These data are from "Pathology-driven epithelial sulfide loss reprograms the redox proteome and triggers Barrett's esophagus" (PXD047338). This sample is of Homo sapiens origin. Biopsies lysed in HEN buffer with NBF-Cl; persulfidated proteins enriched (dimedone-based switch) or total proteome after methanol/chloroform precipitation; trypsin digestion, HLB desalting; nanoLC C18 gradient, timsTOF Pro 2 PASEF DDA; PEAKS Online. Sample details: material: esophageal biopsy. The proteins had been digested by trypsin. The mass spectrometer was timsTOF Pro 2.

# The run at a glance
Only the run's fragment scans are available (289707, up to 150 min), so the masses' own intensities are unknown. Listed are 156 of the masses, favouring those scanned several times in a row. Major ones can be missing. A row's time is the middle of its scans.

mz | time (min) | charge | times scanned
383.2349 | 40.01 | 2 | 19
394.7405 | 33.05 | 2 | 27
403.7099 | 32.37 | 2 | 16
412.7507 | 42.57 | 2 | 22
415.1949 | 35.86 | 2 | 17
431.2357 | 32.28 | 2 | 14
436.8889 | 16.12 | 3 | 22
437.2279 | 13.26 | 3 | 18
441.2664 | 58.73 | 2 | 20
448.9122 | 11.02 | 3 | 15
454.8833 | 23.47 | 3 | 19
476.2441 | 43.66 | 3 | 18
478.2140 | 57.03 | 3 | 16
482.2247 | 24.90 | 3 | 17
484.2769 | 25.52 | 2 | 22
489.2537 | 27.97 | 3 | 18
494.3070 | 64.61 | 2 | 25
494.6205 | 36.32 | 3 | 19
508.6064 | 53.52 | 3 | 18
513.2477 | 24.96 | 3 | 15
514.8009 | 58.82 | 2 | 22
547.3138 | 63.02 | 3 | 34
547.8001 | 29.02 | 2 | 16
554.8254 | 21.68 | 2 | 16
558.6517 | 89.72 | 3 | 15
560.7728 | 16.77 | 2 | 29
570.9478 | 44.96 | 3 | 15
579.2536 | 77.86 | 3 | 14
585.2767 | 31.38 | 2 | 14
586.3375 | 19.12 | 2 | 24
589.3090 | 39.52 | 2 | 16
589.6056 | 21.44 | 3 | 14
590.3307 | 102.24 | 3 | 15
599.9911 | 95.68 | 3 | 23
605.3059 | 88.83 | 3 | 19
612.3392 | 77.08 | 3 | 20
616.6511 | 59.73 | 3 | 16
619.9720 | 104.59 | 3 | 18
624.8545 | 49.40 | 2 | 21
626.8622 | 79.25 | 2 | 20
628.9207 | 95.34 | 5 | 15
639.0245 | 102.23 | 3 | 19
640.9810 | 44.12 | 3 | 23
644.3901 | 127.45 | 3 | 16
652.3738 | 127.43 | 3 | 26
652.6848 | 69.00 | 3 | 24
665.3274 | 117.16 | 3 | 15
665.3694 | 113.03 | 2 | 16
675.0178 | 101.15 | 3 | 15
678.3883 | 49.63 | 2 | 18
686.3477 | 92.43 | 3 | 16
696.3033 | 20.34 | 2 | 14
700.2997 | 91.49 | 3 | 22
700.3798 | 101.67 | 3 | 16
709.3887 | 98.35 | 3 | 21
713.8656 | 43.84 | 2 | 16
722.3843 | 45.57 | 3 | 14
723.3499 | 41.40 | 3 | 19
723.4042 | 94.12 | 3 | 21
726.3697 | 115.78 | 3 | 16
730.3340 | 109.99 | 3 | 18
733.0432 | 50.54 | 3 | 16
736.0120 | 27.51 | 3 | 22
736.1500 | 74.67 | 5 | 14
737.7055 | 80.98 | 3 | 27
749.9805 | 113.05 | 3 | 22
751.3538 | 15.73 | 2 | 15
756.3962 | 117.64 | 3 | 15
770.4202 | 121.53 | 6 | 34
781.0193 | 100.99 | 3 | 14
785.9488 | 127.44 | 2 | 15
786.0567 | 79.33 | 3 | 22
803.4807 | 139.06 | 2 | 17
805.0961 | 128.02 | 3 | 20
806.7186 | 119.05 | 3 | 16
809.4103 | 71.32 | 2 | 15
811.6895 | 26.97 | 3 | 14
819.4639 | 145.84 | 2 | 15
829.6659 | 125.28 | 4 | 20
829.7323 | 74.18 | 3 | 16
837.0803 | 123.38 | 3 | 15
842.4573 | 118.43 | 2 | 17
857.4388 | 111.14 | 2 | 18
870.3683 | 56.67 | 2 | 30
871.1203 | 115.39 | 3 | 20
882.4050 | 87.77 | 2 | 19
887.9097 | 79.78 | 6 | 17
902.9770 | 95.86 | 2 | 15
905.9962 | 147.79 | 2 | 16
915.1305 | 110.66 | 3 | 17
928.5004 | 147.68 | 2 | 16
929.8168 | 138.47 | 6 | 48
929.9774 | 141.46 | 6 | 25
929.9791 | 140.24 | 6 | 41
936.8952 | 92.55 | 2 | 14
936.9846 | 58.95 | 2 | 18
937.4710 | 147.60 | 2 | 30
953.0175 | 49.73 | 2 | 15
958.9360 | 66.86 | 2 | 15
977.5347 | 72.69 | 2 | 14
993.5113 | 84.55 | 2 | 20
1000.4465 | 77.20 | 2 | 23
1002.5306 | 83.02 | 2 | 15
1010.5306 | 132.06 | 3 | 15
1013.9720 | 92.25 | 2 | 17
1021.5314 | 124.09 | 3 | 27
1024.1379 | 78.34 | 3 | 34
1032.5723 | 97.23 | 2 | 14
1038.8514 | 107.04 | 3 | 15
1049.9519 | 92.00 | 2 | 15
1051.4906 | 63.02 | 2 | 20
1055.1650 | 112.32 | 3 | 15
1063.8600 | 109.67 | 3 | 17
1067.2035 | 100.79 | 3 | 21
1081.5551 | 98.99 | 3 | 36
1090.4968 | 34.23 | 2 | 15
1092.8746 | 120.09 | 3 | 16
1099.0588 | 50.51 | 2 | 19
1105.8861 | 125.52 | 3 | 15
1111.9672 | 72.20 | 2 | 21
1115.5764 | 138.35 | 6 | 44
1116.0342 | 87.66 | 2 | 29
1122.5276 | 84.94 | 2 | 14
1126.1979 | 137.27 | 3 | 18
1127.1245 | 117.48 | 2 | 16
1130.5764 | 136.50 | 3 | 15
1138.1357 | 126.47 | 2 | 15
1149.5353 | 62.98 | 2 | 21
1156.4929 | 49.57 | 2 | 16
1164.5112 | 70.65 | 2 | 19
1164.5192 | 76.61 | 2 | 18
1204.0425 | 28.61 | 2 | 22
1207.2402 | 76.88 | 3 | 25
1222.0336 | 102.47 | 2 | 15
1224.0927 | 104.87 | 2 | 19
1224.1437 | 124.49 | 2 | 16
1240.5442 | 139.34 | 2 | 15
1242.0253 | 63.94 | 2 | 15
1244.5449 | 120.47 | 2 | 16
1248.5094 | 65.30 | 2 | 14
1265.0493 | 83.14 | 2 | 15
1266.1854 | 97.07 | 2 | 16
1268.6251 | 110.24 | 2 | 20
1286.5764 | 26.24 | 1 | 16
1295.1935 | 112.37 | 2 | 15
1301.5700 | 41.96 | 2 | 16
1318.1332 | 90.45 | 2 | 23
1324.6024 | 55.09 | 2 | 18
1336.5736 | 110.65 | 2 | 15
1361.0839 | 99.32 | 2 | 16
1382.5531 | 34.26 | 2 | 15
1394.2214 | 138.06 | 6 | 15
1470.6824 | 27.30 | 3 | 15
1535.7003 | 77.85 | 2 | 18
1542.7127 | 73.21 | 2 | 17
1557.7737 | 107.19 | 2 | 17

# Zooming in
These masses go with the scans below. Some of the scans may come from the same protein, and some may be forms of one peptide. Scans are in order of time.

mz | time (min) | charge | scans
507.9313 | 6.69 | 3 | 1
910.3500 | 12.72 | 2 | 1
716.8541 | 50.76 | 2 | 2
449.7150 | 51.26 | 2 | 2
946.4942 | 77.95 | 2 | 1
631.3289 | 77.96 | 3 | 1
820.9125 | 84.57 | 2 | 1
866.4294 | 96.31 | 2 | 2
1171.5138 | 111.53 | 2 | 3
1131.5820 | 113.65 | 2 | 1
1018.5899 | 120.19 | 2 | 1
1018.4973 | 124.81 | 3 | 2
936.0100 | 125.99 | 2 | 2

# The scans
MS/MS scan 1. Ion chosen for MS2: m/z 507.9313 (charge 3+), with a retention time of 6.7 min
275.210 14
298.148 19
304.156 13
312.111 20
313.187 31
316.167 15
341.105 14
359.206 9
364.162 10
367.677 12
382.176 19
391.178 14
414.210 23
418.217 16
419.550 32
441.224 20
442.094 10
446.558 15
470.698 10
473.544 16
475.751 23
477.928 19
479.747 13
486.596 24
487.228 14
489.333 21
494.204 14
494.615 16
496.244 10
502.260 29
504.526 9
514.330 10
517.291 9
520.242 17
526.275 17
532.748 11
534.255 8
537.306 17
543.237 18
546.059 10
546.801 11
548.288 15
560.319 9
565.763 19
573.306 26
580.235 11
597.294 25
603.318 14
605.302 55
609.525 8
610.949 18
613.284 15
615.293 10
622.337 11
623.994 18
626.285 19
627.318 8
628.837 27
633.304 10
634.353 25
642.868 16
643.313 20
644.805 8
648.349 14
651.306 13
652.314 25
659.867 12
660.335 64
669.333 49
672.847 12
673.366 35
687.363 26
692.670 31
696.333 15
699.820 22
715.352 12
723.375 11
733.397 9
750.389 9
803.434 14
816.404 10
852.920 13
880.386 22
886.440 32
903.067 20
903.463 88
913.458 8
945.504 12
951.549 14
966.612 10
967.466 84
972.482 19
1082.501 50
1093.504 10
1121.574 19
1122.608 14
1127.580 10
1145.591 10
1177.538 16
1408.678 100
Possible peptides:
  LAQKNPM(+15.99)YQKER, 99%
Source protein: Splicing factor, proline- and glutamine-rich (SFPQ, P23246)
Assigned peaks: 304.156: y2 | 313.187: b3 | 446.558: y10+++ | 486.596: precursor-CH4SO+++ | 487.228: int. KNPM(+15.99) | 502.260: precursor-NH3+++ | 532.748: y8-NH3++ | 537.306: b5-H2O | 560.319: y4 | 573.306: y9-CH4SO++ | 605.302: y9++ | 660.335: y10-H2O++ | 669.333: y10++ | 696.333: y11-NH3++ | 723.375: y5 | 903.463: y7-CH4SO | 967.466: y7 | 1408.678: y11

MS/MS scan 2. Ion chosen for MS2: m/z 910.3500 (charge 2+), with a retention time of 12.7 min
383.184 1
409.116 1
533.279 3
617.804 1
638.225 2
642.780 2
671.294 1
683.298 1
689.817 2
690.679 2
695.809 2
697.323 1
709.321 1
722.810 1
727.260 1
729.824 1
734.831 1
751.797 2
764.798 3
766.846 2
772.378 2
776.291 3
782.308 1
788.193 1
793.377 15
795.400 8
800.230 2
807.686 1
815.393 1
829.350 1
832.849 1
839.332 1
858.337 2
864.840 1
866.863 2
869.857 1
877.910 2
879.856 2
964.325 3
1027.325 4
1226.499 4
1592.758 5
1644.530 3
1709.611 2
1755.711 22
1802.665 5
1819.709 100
Possible peptides:
  MGGGGAM(+31.99)NM(+15.99)GDPYGSGGQK, 25%
  M(+31.99)GGGGAMNM(+15.99)GDPYGSGGQK, 10%
Source protein: Splicing factor, proline- and glutamine-rich (SFPQ, P23246), if the peptide is right
Assigned peaks (top candidate): 793.377: y8 | 1027.325: b11 | 1226.499: y12 | 1819.709: precursor

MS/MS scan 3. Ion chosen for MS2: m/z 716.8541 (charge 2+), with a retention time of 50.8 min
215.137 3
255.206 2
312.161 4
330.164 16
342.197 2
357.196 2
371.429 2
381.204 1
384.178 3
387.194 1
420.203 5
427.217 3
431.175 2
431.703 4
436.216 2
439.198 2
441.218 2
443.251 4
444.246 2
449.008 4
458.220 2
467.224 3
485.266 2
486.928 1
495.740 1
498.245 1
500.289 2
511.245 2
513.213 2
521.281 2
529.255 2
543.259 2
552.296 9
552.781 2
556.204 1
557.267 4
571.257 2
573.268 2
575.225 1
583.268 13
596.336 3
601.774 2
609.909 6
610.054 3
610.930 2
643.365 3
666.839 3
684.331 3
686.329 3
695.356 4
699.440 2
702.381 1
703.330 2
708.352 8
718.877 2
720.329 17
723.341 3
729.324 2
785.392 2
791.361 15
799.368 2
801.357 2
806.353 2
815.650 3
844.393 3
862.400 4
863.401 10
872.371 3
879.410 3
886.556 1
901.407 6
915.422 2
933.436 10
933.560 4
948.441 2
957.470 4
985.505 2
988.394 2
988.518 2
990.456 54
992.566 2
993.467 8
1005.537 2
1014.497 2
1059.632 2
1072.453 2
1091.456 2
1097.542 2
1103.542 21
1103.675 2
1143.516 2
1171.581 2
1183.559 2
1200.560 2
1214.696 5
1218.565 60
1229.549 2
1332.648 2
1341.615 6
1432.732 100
Possible peptides:
  TIDLGAAAHYTGDK, 99%
Source protein: Clathrin interactor 1 (CLINT1, Q14677)
Assigned peaks: 215.137: b2 | 330.164: b3 | 420.203: y4 | 431.703: y8++ | 443.251: b4 | 458.220: y9-H2O++ | 467.224: y9++ | 495.740: y10++ | 498.245: b10-H2O++ | 583.268: y5 | 720.329: y6 | 791.361: y7 | 844.393: y8-H2O | 862.400: y8 | 915.422: y9-H2O | 933.436: y9 | 990.456: y10 | 1103.542: y11 | 1171.581: b12 | 1200.560: y12-H2O | 1218.565: y12

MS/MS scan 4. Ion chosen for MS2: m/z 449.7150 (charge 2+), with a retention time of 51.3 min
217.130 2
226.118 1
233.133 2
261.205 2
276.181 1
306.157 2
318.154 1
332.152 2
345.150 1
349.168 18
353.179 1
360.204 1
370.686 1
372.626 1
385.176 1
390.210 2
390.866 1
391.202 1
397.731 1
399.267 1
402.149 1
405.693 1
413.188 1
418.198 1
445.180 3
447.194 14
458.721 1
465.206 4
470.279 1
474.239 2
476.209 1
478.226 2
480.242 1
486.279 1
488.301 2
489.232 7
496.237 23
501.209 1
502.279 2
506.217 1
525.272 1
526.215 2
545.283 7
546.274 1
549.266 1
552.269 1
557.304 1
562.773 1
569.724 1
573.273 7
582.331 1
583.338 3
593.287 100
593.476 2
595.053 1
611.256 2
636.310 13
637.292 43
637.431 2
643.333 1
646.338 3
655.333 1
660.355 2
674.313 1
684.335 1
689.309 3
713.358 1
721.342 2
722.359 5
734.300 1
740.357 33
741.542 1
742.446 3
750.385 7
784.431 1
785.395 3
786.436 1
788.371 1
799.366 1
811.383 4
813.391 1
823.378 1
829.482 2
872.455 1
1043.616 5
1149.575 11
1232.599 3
Possible peptides:
  SAFPFSDK, 99%
Source protein: Clathrin interactor 1 (CLINT1, Q14677)
Assigned peaks: 349.168: y3 | 370.686: y6++ | 385.176: b4-H2O | 478.226: y4-H2O | 496.237: y4 | 593.287: y5 | 637.292: b6 | 734.300: b7-H2O | 740.357: y6 | 811.383: y7

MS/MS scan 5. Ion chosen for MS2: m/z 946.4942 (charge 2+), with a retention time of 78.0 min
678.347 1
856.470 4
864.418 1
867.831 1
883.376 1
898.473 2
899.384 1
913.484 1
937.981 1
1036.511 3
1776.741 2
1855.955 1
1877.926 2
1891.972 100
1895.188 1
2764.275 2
Possible peptides:
  LGELSDKIGSTIDDTISK, 60%
Source protein: Clathrin interactor 1 (CLINT1, Q14677), if the peptide is right
Assigned peaks: 856.470: b8 | 913.484: b9 | 937.981: precursor-NH3++ | 1036.511: y10

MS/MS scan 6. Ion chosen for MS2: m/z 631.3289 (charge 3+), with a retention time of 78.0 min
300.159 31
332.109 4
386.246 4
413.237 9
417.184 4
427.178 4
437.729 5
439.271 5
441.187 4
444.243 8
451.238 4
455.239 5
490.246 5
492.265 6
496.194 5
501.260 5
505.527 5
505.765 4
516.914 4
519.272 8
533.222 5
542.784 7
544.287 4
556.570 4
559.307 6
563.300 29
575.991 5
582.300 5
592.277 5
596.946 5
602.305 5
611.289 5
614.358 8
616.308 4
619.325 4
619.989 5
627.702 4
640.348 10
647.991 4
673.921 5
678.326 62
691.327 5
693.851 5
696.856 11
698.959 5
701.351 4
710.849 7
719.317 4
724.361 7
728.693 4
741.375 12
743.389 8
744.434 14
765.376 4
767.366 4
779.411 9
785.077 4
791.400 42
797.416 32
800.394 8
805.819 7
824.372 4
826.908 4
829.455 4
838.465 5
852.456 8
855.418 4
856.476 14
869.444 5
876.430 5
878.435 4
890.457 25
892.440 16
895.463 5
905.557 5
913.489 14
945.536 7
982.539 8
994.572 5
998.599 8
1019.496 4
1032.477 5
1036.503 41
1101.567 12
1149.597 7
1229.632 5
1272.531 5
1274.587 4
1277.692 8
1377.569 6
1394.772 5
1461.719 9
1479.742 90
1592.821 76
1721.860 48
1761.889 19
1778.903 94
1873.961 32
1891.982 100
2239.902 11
Possible peptides:
  LGELSDKIGSTIDDTISK, 99%
Source protein: Clathrin interactor 1 (CLINT1, Q14677)
Assigned peaks: 300.159: b3 | 332.109: int. DDT | 413.237: b4 | 437.729: y8-H2O++ | 444.243: int. LSDK | 490.246: y9++ | 492.265: b10-NH3++ | 542.784: b11-NH3++ | 563.300: y5 | 678.326: y6 | 696.856: y13++ | 743.389: b7 | 791.400: y7 | 838.465: b8-H2O | 856.476: b8 | 892.440: y8 | 913.489: b9 | 1019.496: y10-NH3 | 1036.503: y10 | 1101.567: b11 | 1149.597: y11 | 1277.692: y12 | 1461.719: y14-H2O | 1479.742: y14 | 1592.821: y15 | 1721.860: y16 | 1761.889: y17-NH3 | 1778.903: y17 | 1891.982: precursor

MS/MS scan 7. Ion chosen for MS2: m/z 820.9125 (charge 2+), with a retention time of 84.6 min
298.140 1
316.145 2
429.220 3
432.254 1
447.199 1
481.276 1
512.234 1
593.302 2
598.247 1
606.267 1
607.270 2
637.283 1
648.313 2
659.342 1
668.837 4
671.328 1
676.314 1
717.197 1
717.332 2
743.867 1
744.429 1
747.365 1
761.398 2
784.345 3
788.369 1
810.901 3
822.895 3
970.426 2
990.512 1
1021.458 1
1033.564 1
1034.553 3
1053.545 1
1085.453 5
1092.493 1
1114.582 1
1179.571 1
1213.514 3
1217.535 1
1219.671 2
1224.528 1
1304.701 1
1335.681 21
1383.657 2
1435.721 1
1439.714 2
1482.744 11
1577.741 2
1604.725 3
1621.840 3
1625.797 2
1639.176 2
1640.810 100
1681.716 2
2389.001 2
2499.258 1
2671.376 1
Possible peptides:
  SAFPFSDKLGELSDK, 90%
Source protein: Clathrin interactor 1 (CLINT1, Q14677)
Assigned peaks: 648.313: y6 | 659.342: y12-H2O++ | 761.398: y7 | 1179.571: b11 | 1335.681: y12 | 1482.744: y13 | 1640.810: precursor

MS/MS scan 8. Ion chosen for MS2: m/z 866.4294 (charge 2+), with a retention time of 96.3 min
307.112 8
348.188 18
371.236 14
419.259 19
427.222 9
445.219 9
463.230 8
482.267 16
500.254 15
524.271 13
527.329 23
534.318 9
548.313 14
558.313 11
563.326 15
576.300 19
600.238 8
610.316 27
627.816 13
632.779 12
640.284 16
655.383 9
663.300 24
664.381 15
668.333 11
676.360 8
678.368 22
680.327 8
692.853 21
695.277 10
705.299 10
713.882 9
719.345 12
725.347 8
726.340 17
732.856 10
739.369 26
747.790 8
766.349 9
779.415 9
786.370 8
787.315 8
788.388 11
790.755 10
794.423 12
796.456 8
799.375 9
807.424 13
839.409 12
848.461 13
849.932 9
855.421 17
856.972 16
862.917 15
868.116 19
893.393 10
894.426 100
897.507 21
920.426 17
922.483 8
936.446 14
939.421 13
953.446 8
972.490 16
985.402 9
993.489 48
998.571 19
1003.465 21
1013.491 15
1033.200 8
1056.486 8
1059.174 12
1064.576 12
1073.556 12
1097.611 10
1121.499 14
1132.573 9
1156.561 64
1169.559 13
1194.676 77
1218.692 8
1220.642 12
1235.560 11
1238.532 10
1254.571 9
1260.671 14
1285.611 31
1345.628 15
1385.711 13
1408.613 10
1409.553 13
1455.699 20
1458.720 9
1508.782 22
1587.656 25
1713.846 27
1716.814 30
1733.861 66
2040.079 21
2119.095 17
Possible peptides:
  YIAVEYVDDTQFLR, 99%
Source protein: HLA class I histocompatibility antigen, alpha chain F (HLA-F, P30511)
Assigned peaks: 348.188: b3 | 563.326: y4 | 576.300: b5 | 664.381: y5 | 692.853: y11++ | 719.345: y12-H2O++ | 739.369: b6 | 779.415: y6 | 894.426: y7 | 953.446: b8 | 993.489: y8 | 1156.561: y9 | 1169.559: b10 | 1285.611: y10 | 1455.699: y12

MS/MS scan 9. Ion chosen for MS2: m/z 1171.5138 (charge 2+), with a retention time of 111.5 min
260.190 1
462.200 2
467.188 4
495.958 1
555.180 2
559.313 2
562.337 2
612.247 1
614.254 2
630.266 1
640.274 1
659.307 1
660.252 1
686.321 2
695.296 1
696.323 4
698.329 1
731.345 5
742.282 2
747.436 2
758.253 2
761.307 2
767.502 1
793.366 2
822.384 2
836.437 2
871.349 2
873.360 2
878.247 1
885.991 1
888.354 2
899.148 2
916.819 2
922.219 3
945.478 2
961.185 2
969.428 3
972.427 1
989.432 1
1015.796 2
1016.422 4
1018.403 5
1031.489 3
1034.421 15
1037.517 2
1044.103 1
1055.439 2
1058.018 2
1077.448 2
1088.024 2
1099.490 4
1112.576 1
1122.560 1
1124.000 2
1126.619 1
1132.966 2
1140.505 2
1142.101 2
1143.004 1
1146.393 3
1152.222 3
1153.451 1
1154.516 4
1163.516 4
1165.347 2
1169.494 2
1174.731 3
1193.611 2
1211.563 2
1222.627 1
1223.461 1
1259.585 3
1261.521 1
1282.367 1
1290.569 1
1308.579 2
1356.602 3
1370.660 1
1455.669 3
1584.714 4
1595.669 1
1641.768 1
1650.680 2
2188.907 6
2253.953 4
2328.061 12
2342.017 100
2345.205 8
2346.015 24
Possible peptides:
  ATFM(+15.99)YEQFPELM(+31.99)NMLWSR, 20%
  ATFM(+15.99)YEQFPELMNM(+31.99)LWSR, 10%
  ATFM(+15.99)YEQFPELMNMLW(+31.99)SR, 5%
Source protein: Clathrin interactor 1 (CLINT1, Q14677), if the peptide is right
Assigned peaks (top candidate): 467.188: b4 | 612.247: b5-H2O | 630.266: b5 | 969.428: y7 | 1016.422: b8-H2O | 1034.421: b8 | 1211.563: y9 | 1356.602: b11-NH3 | 1455.669: y11 | 1650.680: b13 | 2253.953: y17-NH3 | 2342.017: precursor

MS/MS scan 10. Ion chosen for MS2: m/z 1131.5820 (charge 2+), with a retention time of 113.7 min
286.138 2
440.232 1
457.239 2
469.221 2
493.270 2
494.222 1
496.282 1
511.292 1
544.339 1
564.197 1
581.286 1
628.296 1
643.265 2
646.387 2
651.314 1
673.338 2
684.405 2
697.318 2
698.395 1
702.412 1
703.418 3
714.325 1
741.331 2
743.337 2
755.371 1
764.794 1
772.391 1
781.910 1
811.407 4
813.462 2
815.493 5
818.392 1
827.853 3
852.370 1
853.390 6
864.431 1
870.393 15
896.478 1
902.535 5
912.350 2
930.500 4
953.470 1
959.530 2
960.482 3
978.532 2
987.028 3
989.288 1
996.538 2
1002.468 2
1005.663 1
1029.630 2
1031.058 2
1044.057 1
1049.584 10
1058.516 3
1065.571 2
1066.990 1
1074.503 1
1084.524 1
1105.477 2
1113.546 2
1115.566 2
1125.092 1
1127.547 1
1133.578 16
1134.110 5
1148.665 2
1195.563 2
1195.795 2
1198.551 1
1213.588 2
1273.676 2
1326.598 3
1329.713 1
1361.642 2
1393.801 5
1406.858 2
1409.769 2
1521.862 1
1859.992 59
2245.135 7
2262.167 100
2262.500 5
Possible peptides:
  DSSLPQNQPFVFSLGTGQVIK, 99%
Source protein: Peptidyl-prolyl cis-trans isomerase FKBP2 (FKBP2, P26885)
Assigned peaks: 544.339: y5 | 628.296: b6 | 684.405: y7-H2O | 702.412: y7 | 815.493: y8 | 852.370: b8-H2O | 870.393: b8 | 902.535: y9 | 930.500: y17++ | 978.532: y18-NH3++ | 987.028: y18++ | 1049.584: y10 | 1065.571: y20-NH3++ | 1148.665: y11 | 1195.563: b11-H2O | 1213.588: b11 | 1859.992: y17 | 2262.167: precursor

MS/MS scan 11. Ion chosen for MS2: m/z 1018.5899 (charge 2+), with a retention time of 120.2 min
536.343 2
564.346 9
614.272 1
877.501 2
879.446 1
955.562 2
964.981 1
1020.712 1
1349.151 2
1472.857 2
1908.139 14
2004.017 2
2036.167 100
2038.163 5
Possible peptides:
  GAPPKIPGGATLVFEVELLK, 60%
Source protein: Peptidyl-prolyl cis-trans isomerase FKBP2 (FKBP2, P26885), if the peptide is right
Assigned peaks: 564.346: b6 | 877.501: y7 | 1472.857: y14 | 1908.139: y18 | 2036.167: precursor

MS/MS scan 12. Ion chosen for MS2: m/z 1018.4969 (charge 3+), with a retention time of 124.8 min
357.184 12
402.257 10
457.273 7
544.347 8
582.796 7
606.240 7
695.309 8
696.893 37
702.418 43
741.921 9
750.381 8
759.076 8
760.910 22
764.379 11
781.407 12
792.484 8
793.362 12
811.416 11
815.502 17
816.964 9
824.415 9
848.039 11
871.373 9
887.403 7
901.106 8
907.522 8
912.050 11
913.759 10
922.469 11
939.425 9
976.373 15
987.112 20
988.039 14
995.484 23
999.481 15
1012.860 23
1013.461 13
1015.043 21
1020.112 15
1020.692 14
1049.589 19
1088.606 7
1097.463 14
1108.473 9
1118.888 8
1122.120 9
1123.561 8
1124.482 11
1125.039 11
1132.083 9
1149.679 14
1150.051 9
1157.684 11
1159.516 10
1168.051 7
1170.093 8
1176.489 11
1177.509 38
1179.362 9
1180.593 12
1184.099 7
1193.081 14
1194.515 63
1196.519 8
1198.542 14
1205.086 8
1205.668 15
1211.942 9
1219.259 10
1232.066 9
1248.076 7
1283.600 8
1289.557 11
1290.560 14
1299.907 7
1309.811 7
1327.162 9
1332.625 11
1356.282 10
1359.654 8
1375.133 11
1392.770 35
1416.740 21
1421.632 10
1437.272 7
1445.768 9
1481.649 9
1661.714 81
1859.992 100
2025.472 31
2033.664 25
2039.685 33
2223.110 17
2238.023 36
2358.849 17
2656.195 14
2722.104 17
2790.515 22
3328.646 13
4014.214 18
Compared with scan 10, this peptide measures about 791.32 Da heavier. Recurring here: scan 10's y5, y7, y8, y10 and y17. Shifted by that mass: that scan's b8 to 1661.714 (b15 here).
Possible peptides:
  LEDGTEFDSSLPQNQPFVFSLGTGQVIK, 60%
Source protein: Peptidyl-prolyl cis-trans isomerase FKBP2 (FKBP2, P26885), if the peptide is right
Assigned peaks: 544.347: y5 | 696.893: y13++ | 702.418: y7 | 760.910: y14++ | 815.502: y8 | 976.373: b9-H2O | 1049.589: y10 | 1176.489: b11-H2O | 1194.515: b11 | 1392.770: y13 | 1661.714: b15 | 1859.992: y17

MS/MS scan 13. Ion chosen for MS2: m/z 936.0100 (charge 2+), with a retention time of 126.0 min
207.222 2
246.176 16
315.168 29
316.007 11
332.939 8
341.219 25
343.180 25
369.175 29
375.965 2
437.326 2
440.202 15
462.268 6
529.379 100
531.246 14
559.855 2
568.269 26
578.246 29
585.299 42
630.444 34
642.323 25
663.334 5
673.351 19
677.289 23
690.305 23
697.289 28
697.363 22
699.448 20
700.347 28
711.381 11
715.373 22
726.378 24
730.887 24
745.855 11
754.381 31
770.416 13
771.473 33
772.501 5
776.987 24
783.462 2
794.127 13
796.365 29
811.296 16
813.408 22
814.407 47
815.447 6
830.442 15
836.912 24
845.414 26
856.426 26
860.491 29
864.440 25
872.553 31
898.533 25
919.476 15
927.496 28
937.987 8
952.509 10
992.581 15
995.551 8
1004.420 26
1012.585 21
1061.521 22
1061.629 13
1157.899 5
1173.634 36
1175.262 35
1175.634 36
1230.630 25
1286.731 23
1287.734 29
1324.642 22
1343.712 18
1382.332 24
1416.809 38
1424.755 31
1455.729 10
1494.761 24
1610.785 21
Possible peptides:
  SALANQIDWTEIGLIVK, 90%
Source protein: Ribosome quality control complex subunit NEMF (NEMF, O60524)
Assigned peaks: 529.379: y5 | 568.269: b6-NH3 | 585.299: b6 | 813.408: b8 | 872.553: y8 | 927.496: precursor-NH3++ | 1173.634: y10 | 1286.731: y11 | 1287.734: y11 M+1 | 1324.642: b12-H2O | 1494.761: b14-H2O

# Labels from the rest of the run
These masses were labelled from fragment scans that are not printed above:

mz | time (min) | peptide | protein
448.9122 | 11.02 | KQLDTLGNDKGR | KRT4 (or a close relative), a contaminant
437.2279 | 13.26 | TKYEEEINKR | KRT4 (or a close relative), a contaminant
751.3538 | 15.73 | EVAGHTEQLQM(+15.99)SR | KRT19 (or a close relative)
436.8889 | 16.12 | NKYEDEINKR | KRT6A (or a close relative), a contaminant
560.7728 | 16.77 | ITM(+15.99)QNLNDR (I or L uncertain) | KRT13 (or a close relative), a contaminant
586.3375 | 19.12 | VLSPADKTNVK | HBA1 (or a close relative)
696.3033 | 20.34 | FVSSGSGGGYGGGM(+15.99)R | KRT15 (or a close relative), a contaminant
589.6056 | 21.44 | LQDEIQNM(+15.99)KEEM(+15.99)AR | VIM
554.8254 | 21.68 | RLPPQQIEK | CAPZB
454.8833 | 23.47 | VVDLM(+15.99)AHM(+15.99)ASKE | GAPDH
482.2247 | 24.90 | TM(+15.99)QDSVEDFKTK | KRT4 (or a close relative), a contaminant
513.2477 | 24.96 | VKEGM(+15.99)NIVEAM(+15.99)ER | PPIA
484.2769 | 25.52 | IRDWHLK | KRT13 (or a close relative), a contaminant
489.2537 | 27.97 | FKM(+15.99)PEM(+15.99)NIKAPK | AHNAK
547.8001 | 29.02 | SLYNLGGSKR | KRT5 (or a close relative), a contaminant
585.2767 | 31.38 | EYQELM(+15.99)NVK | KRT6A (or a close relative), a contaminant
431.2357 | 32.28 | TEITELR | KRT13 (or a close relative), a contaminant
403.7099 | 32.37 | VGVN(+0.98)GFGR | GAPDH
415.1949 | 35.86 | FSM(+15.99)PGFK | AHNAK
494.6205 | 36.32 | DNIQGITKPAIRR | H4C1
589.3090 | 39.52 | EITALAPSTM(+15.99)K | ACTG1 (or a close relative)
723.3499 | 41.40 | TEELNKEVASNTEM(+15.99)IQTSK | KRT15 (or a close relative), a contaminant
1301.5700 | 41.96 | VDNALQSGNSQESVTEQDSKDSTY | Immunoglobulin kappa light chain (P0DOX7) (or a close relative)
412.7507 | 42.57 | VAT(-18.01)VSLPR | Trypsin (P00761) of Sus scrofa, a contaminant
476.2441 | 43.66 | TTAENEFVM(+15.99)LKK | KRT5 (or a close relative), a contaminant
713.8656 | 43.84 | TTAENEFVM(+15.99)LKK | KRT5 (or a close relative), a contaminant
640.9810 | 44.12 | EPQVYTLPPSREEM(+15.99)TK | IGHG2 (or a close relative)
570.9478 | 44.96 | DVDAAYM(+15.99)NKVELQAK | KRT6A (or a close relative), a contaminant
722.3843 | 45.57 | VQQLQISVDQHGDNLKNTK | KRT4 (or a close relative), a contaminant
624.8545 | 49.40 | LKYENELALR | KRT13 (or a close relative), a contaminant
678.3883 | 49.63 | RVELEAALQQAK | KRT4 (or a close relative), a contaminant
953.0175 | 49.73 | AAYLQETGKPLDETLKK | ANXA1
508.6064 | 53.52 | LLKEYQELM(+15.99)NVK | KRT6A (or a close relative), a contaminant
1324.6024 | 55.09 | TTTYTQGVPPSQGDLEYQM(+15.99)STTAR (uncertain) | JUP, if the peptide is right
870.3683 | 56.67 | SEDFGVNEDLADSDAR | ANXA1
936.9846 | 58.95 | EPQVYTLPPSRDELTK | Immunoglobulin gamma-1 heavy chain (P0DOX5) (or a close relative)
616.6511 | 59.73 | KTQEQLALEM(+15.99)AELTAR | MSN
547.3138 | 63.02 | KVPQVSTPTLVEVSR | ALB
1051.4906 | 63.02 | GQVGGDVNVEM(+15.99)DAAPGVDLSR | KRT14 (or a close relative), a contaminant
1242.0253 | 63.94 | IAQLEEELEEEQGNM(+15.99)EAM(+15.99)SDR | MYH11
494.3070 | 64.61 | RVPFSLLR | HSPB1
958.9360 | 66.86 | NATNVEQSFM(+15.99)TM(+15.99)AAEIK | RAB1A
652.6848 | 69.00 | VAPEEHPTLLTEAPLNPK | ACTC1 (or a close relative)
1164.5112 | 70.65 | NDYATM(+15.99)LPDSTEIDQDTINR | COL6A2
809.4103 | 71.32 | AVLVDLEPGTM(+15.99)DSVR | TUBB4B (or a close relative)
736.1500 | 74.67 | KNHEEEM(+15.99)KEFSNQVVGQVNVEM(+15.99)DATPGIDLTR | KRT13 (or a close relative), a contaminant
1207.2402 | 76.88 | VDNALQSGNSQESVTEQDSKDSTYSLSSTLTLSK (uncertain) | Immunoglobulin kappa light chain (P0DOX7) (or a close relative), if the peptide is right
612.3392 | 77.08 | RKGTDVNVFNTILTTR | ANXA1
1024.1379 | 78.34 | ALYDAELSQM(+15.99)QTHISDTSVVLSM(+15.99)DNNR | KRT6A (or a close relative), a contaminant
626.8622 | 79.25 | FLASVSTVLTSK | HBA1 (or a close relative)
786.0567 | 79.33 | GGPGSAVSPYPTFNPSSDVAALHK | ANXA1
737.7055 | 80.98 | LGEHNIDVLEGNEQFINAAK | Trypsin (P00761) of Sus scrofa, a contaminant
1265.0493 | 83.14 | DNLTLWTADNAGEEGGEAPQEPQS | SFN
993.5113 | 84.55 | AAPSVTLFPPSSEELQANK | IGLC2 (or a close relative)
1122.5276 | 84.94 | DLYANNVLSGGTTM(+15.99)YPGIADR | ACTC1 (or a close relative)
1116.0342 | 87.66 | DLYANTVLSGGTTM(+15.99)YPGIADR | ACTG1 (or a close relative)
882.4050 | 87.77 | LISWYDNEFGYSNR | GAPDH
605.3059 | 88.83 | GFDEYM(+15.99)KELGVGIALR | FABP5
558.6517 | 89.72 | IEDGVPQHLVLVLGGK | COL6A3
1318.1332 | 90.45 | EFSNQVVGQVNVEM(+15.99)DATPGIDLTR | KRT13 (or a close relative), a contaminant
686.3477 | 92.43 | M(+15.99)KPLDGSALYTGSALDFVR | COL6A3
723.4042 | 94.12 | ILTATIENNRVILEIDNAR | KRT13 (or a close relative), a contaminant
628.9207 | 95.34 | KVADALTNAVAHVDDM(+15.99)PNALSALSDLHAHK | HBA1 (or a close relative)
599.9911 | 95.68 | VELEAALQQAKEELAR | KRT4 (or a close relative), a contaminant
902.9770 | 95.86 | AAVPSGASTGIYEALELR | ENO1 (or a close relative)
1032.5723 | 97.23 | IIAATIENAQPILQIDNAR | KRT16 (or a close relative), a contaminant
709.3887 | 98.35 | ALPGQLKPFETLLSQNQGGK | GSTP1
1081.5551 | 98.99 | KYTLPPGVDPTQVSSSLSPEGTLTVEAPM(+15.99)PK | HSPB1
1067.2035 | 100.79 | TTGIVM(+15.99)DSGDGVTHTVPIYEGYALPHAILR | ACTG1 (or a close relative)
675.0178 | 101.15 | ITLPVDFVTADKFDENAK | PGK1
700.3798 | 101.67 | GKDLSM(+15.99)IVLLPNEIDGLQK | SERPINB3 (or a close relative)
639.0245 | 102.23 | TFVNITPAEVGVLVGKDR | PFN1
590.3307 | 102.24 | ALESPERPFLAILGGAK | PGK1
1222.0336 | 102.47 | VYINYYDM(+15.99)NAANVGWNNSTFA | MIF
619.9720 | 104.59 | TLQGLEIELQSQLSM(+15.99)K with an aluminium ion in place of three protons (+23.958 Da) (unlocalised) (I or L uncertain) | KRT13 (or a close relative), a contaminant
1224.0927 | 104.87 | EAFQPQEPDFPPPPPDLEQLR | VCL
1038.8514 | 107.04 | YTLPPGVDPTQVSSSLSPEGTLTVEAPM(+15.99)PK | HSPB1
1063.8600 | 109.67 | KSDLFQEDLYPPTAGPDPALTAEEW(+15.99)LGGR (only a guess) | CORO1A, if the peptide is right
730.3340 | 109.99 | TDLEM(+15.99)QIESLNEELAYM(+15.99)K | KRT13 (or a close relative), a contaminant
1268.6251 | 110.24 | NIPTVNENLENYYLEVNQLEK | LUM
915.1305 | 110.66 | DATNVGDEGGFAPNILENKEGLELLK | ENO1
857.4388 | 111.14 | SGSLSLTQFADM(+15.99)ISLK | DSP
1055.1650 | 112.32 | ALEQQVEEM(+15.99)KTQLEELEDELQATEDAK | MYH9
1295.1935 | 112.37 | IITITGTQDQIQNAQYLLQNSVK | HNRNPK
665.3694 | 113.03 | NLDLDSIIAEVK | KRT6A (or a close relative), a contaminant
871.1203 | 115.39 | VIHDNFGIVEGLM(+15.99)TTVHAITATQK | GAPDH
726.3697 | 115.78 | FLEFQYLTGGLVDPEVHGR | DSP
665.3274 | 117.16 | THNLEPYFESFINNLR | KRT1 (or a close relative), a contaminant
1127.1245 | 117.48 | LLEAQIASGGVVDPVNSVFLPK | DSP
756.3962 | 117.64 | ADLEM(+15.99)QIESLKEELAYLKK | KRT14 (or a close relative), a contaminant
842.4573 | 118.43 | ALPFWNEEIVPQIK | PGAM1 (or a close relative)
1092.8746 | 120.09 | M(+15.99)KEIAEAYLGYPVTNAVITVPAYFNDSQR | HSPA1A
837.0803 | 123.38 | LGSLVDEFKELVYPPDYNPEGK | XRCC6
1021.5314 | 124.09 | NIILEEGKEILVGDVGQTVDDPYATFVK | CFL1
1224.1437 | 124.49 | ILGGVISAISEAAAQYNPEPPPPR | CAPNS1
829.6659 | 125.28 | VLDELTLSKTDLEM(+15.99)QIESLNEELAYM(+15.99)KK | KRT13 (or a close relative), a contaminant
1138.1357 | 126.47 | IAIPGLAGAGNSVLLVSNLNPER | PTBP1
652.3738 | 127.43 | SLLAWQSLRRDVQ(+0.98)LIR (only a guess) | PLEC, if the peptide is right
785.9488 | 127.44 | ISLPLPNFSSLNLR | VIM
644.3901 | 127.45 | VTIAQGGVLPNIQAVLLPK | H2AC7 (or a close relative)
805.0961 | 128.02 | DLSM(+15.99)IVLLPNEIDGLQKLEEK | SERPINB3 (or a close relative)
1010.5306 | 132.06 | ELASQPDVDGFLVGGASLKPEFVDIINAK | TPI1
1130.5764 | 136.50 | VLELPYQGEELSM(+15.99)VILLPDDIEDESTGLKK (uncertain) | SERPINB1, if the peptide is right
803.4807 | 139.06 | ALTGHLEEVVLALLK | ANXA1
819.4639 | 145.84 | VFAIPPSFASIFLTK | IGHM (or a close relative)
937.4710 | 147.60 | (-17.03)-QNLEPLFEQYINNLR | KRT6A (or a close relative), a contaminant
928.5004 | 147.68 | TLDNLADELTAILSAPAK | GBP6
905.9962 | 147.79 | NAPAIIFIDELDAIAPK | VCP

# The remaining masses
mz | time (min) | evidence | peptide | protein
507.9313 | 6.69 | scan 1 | LAQKNPM(+15.99)YQKER | SFPQ
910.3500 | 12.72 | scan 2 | MGGGGAM(+31.99)NM(+15.99)GDPYGSGGQK (only a guess) | SFPQ, if the peptide is right
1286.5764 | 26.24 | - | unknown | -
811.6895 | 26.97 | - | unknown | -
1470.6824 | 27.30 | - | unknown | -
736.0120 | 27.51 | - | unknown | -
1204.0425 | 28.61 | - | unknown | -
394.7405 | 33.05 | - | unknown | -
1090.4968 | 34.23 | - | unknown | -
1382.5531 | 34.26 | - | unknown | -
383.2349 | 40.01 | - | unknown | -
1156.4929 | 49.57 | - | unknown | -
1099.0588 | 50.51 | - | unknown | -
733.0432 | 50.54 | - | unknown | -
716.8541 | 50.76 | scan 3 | TIDLGAAAHYTGDK | CLINT1
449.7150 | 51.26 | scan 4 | SAFPFSDK | CLINT1
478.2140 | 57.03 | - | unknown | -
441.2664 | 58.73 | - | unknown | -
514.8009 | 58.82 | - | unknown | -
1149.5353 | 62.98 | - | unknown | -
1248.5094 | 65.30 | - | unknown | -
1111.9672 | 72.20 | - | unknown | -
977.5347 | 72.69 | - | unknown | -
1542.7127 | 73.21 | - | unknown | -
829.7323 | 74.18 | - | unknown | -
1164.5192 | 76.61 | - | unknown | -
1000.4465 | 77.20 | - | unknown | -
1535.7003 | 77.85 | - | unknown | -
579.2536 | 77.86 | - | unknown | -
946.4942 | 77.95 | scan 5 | LGELSDKIGSTIDDTISK (uncertain) | CLINT1, if the peptide is right
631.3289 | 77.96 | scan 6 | LGELSDKIGSTIDDTISK | CLINT1
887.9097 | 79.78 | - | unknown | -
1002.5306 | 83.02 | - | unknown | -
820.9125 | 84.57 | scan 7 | SAFPFSDKLGELSDK | CLINT1
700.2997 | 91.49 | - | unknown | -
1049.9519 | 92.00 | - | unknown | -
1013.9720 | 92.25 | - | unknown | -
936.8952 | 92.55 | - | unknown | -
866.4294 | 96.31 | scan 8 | YIAVEYVDDTQFLR | HLA-F
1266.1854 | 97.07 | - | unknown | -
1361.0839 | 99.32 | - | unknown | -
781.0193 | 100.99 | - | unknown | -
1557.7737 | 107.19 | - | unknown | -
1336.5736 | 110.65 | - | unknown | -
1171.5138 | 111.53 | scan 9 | ATFM(+15.99)YEQFPELM(+31.99)NMLWSR (only a guess) | CLINT1, if the peptide is right
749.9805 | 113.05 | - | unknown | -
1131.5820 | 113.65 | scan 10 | DSSLPQNQPFVFSLGTGQVIK | FKBP2
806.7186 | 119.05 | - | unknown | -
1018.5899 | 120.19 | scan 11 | GAPPKIPGGATLVFEVELLK (uncertain) | FKBP2, if the peptide is right
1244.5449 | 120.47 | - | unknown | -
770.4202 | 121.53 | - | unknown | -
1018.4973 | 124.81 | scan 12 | LEDGTEFDSSLPQNQPFVFSLGTGQVIK (uncertain) | FKBP2, if the peptide is right
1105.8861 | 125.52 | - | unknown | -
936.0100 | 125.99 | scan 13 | SALANQIDWTEIGLIVK | NEMF
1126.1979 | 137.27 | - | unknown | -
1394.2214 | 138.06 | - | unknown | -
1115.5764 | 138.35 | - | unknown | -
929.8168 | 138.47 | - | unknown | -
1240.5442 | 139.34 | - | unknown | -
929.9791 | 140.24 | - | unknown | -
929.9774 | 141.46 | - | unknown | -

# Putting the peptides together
- Scans 3, 4, 6 and 7: 4 peptides of Clathrin interactor 1 (CLINT1, Q14677). These scans cover residues 193-218 and 284-297 of its 625 residues. Scans 5 and 9 may belong here too.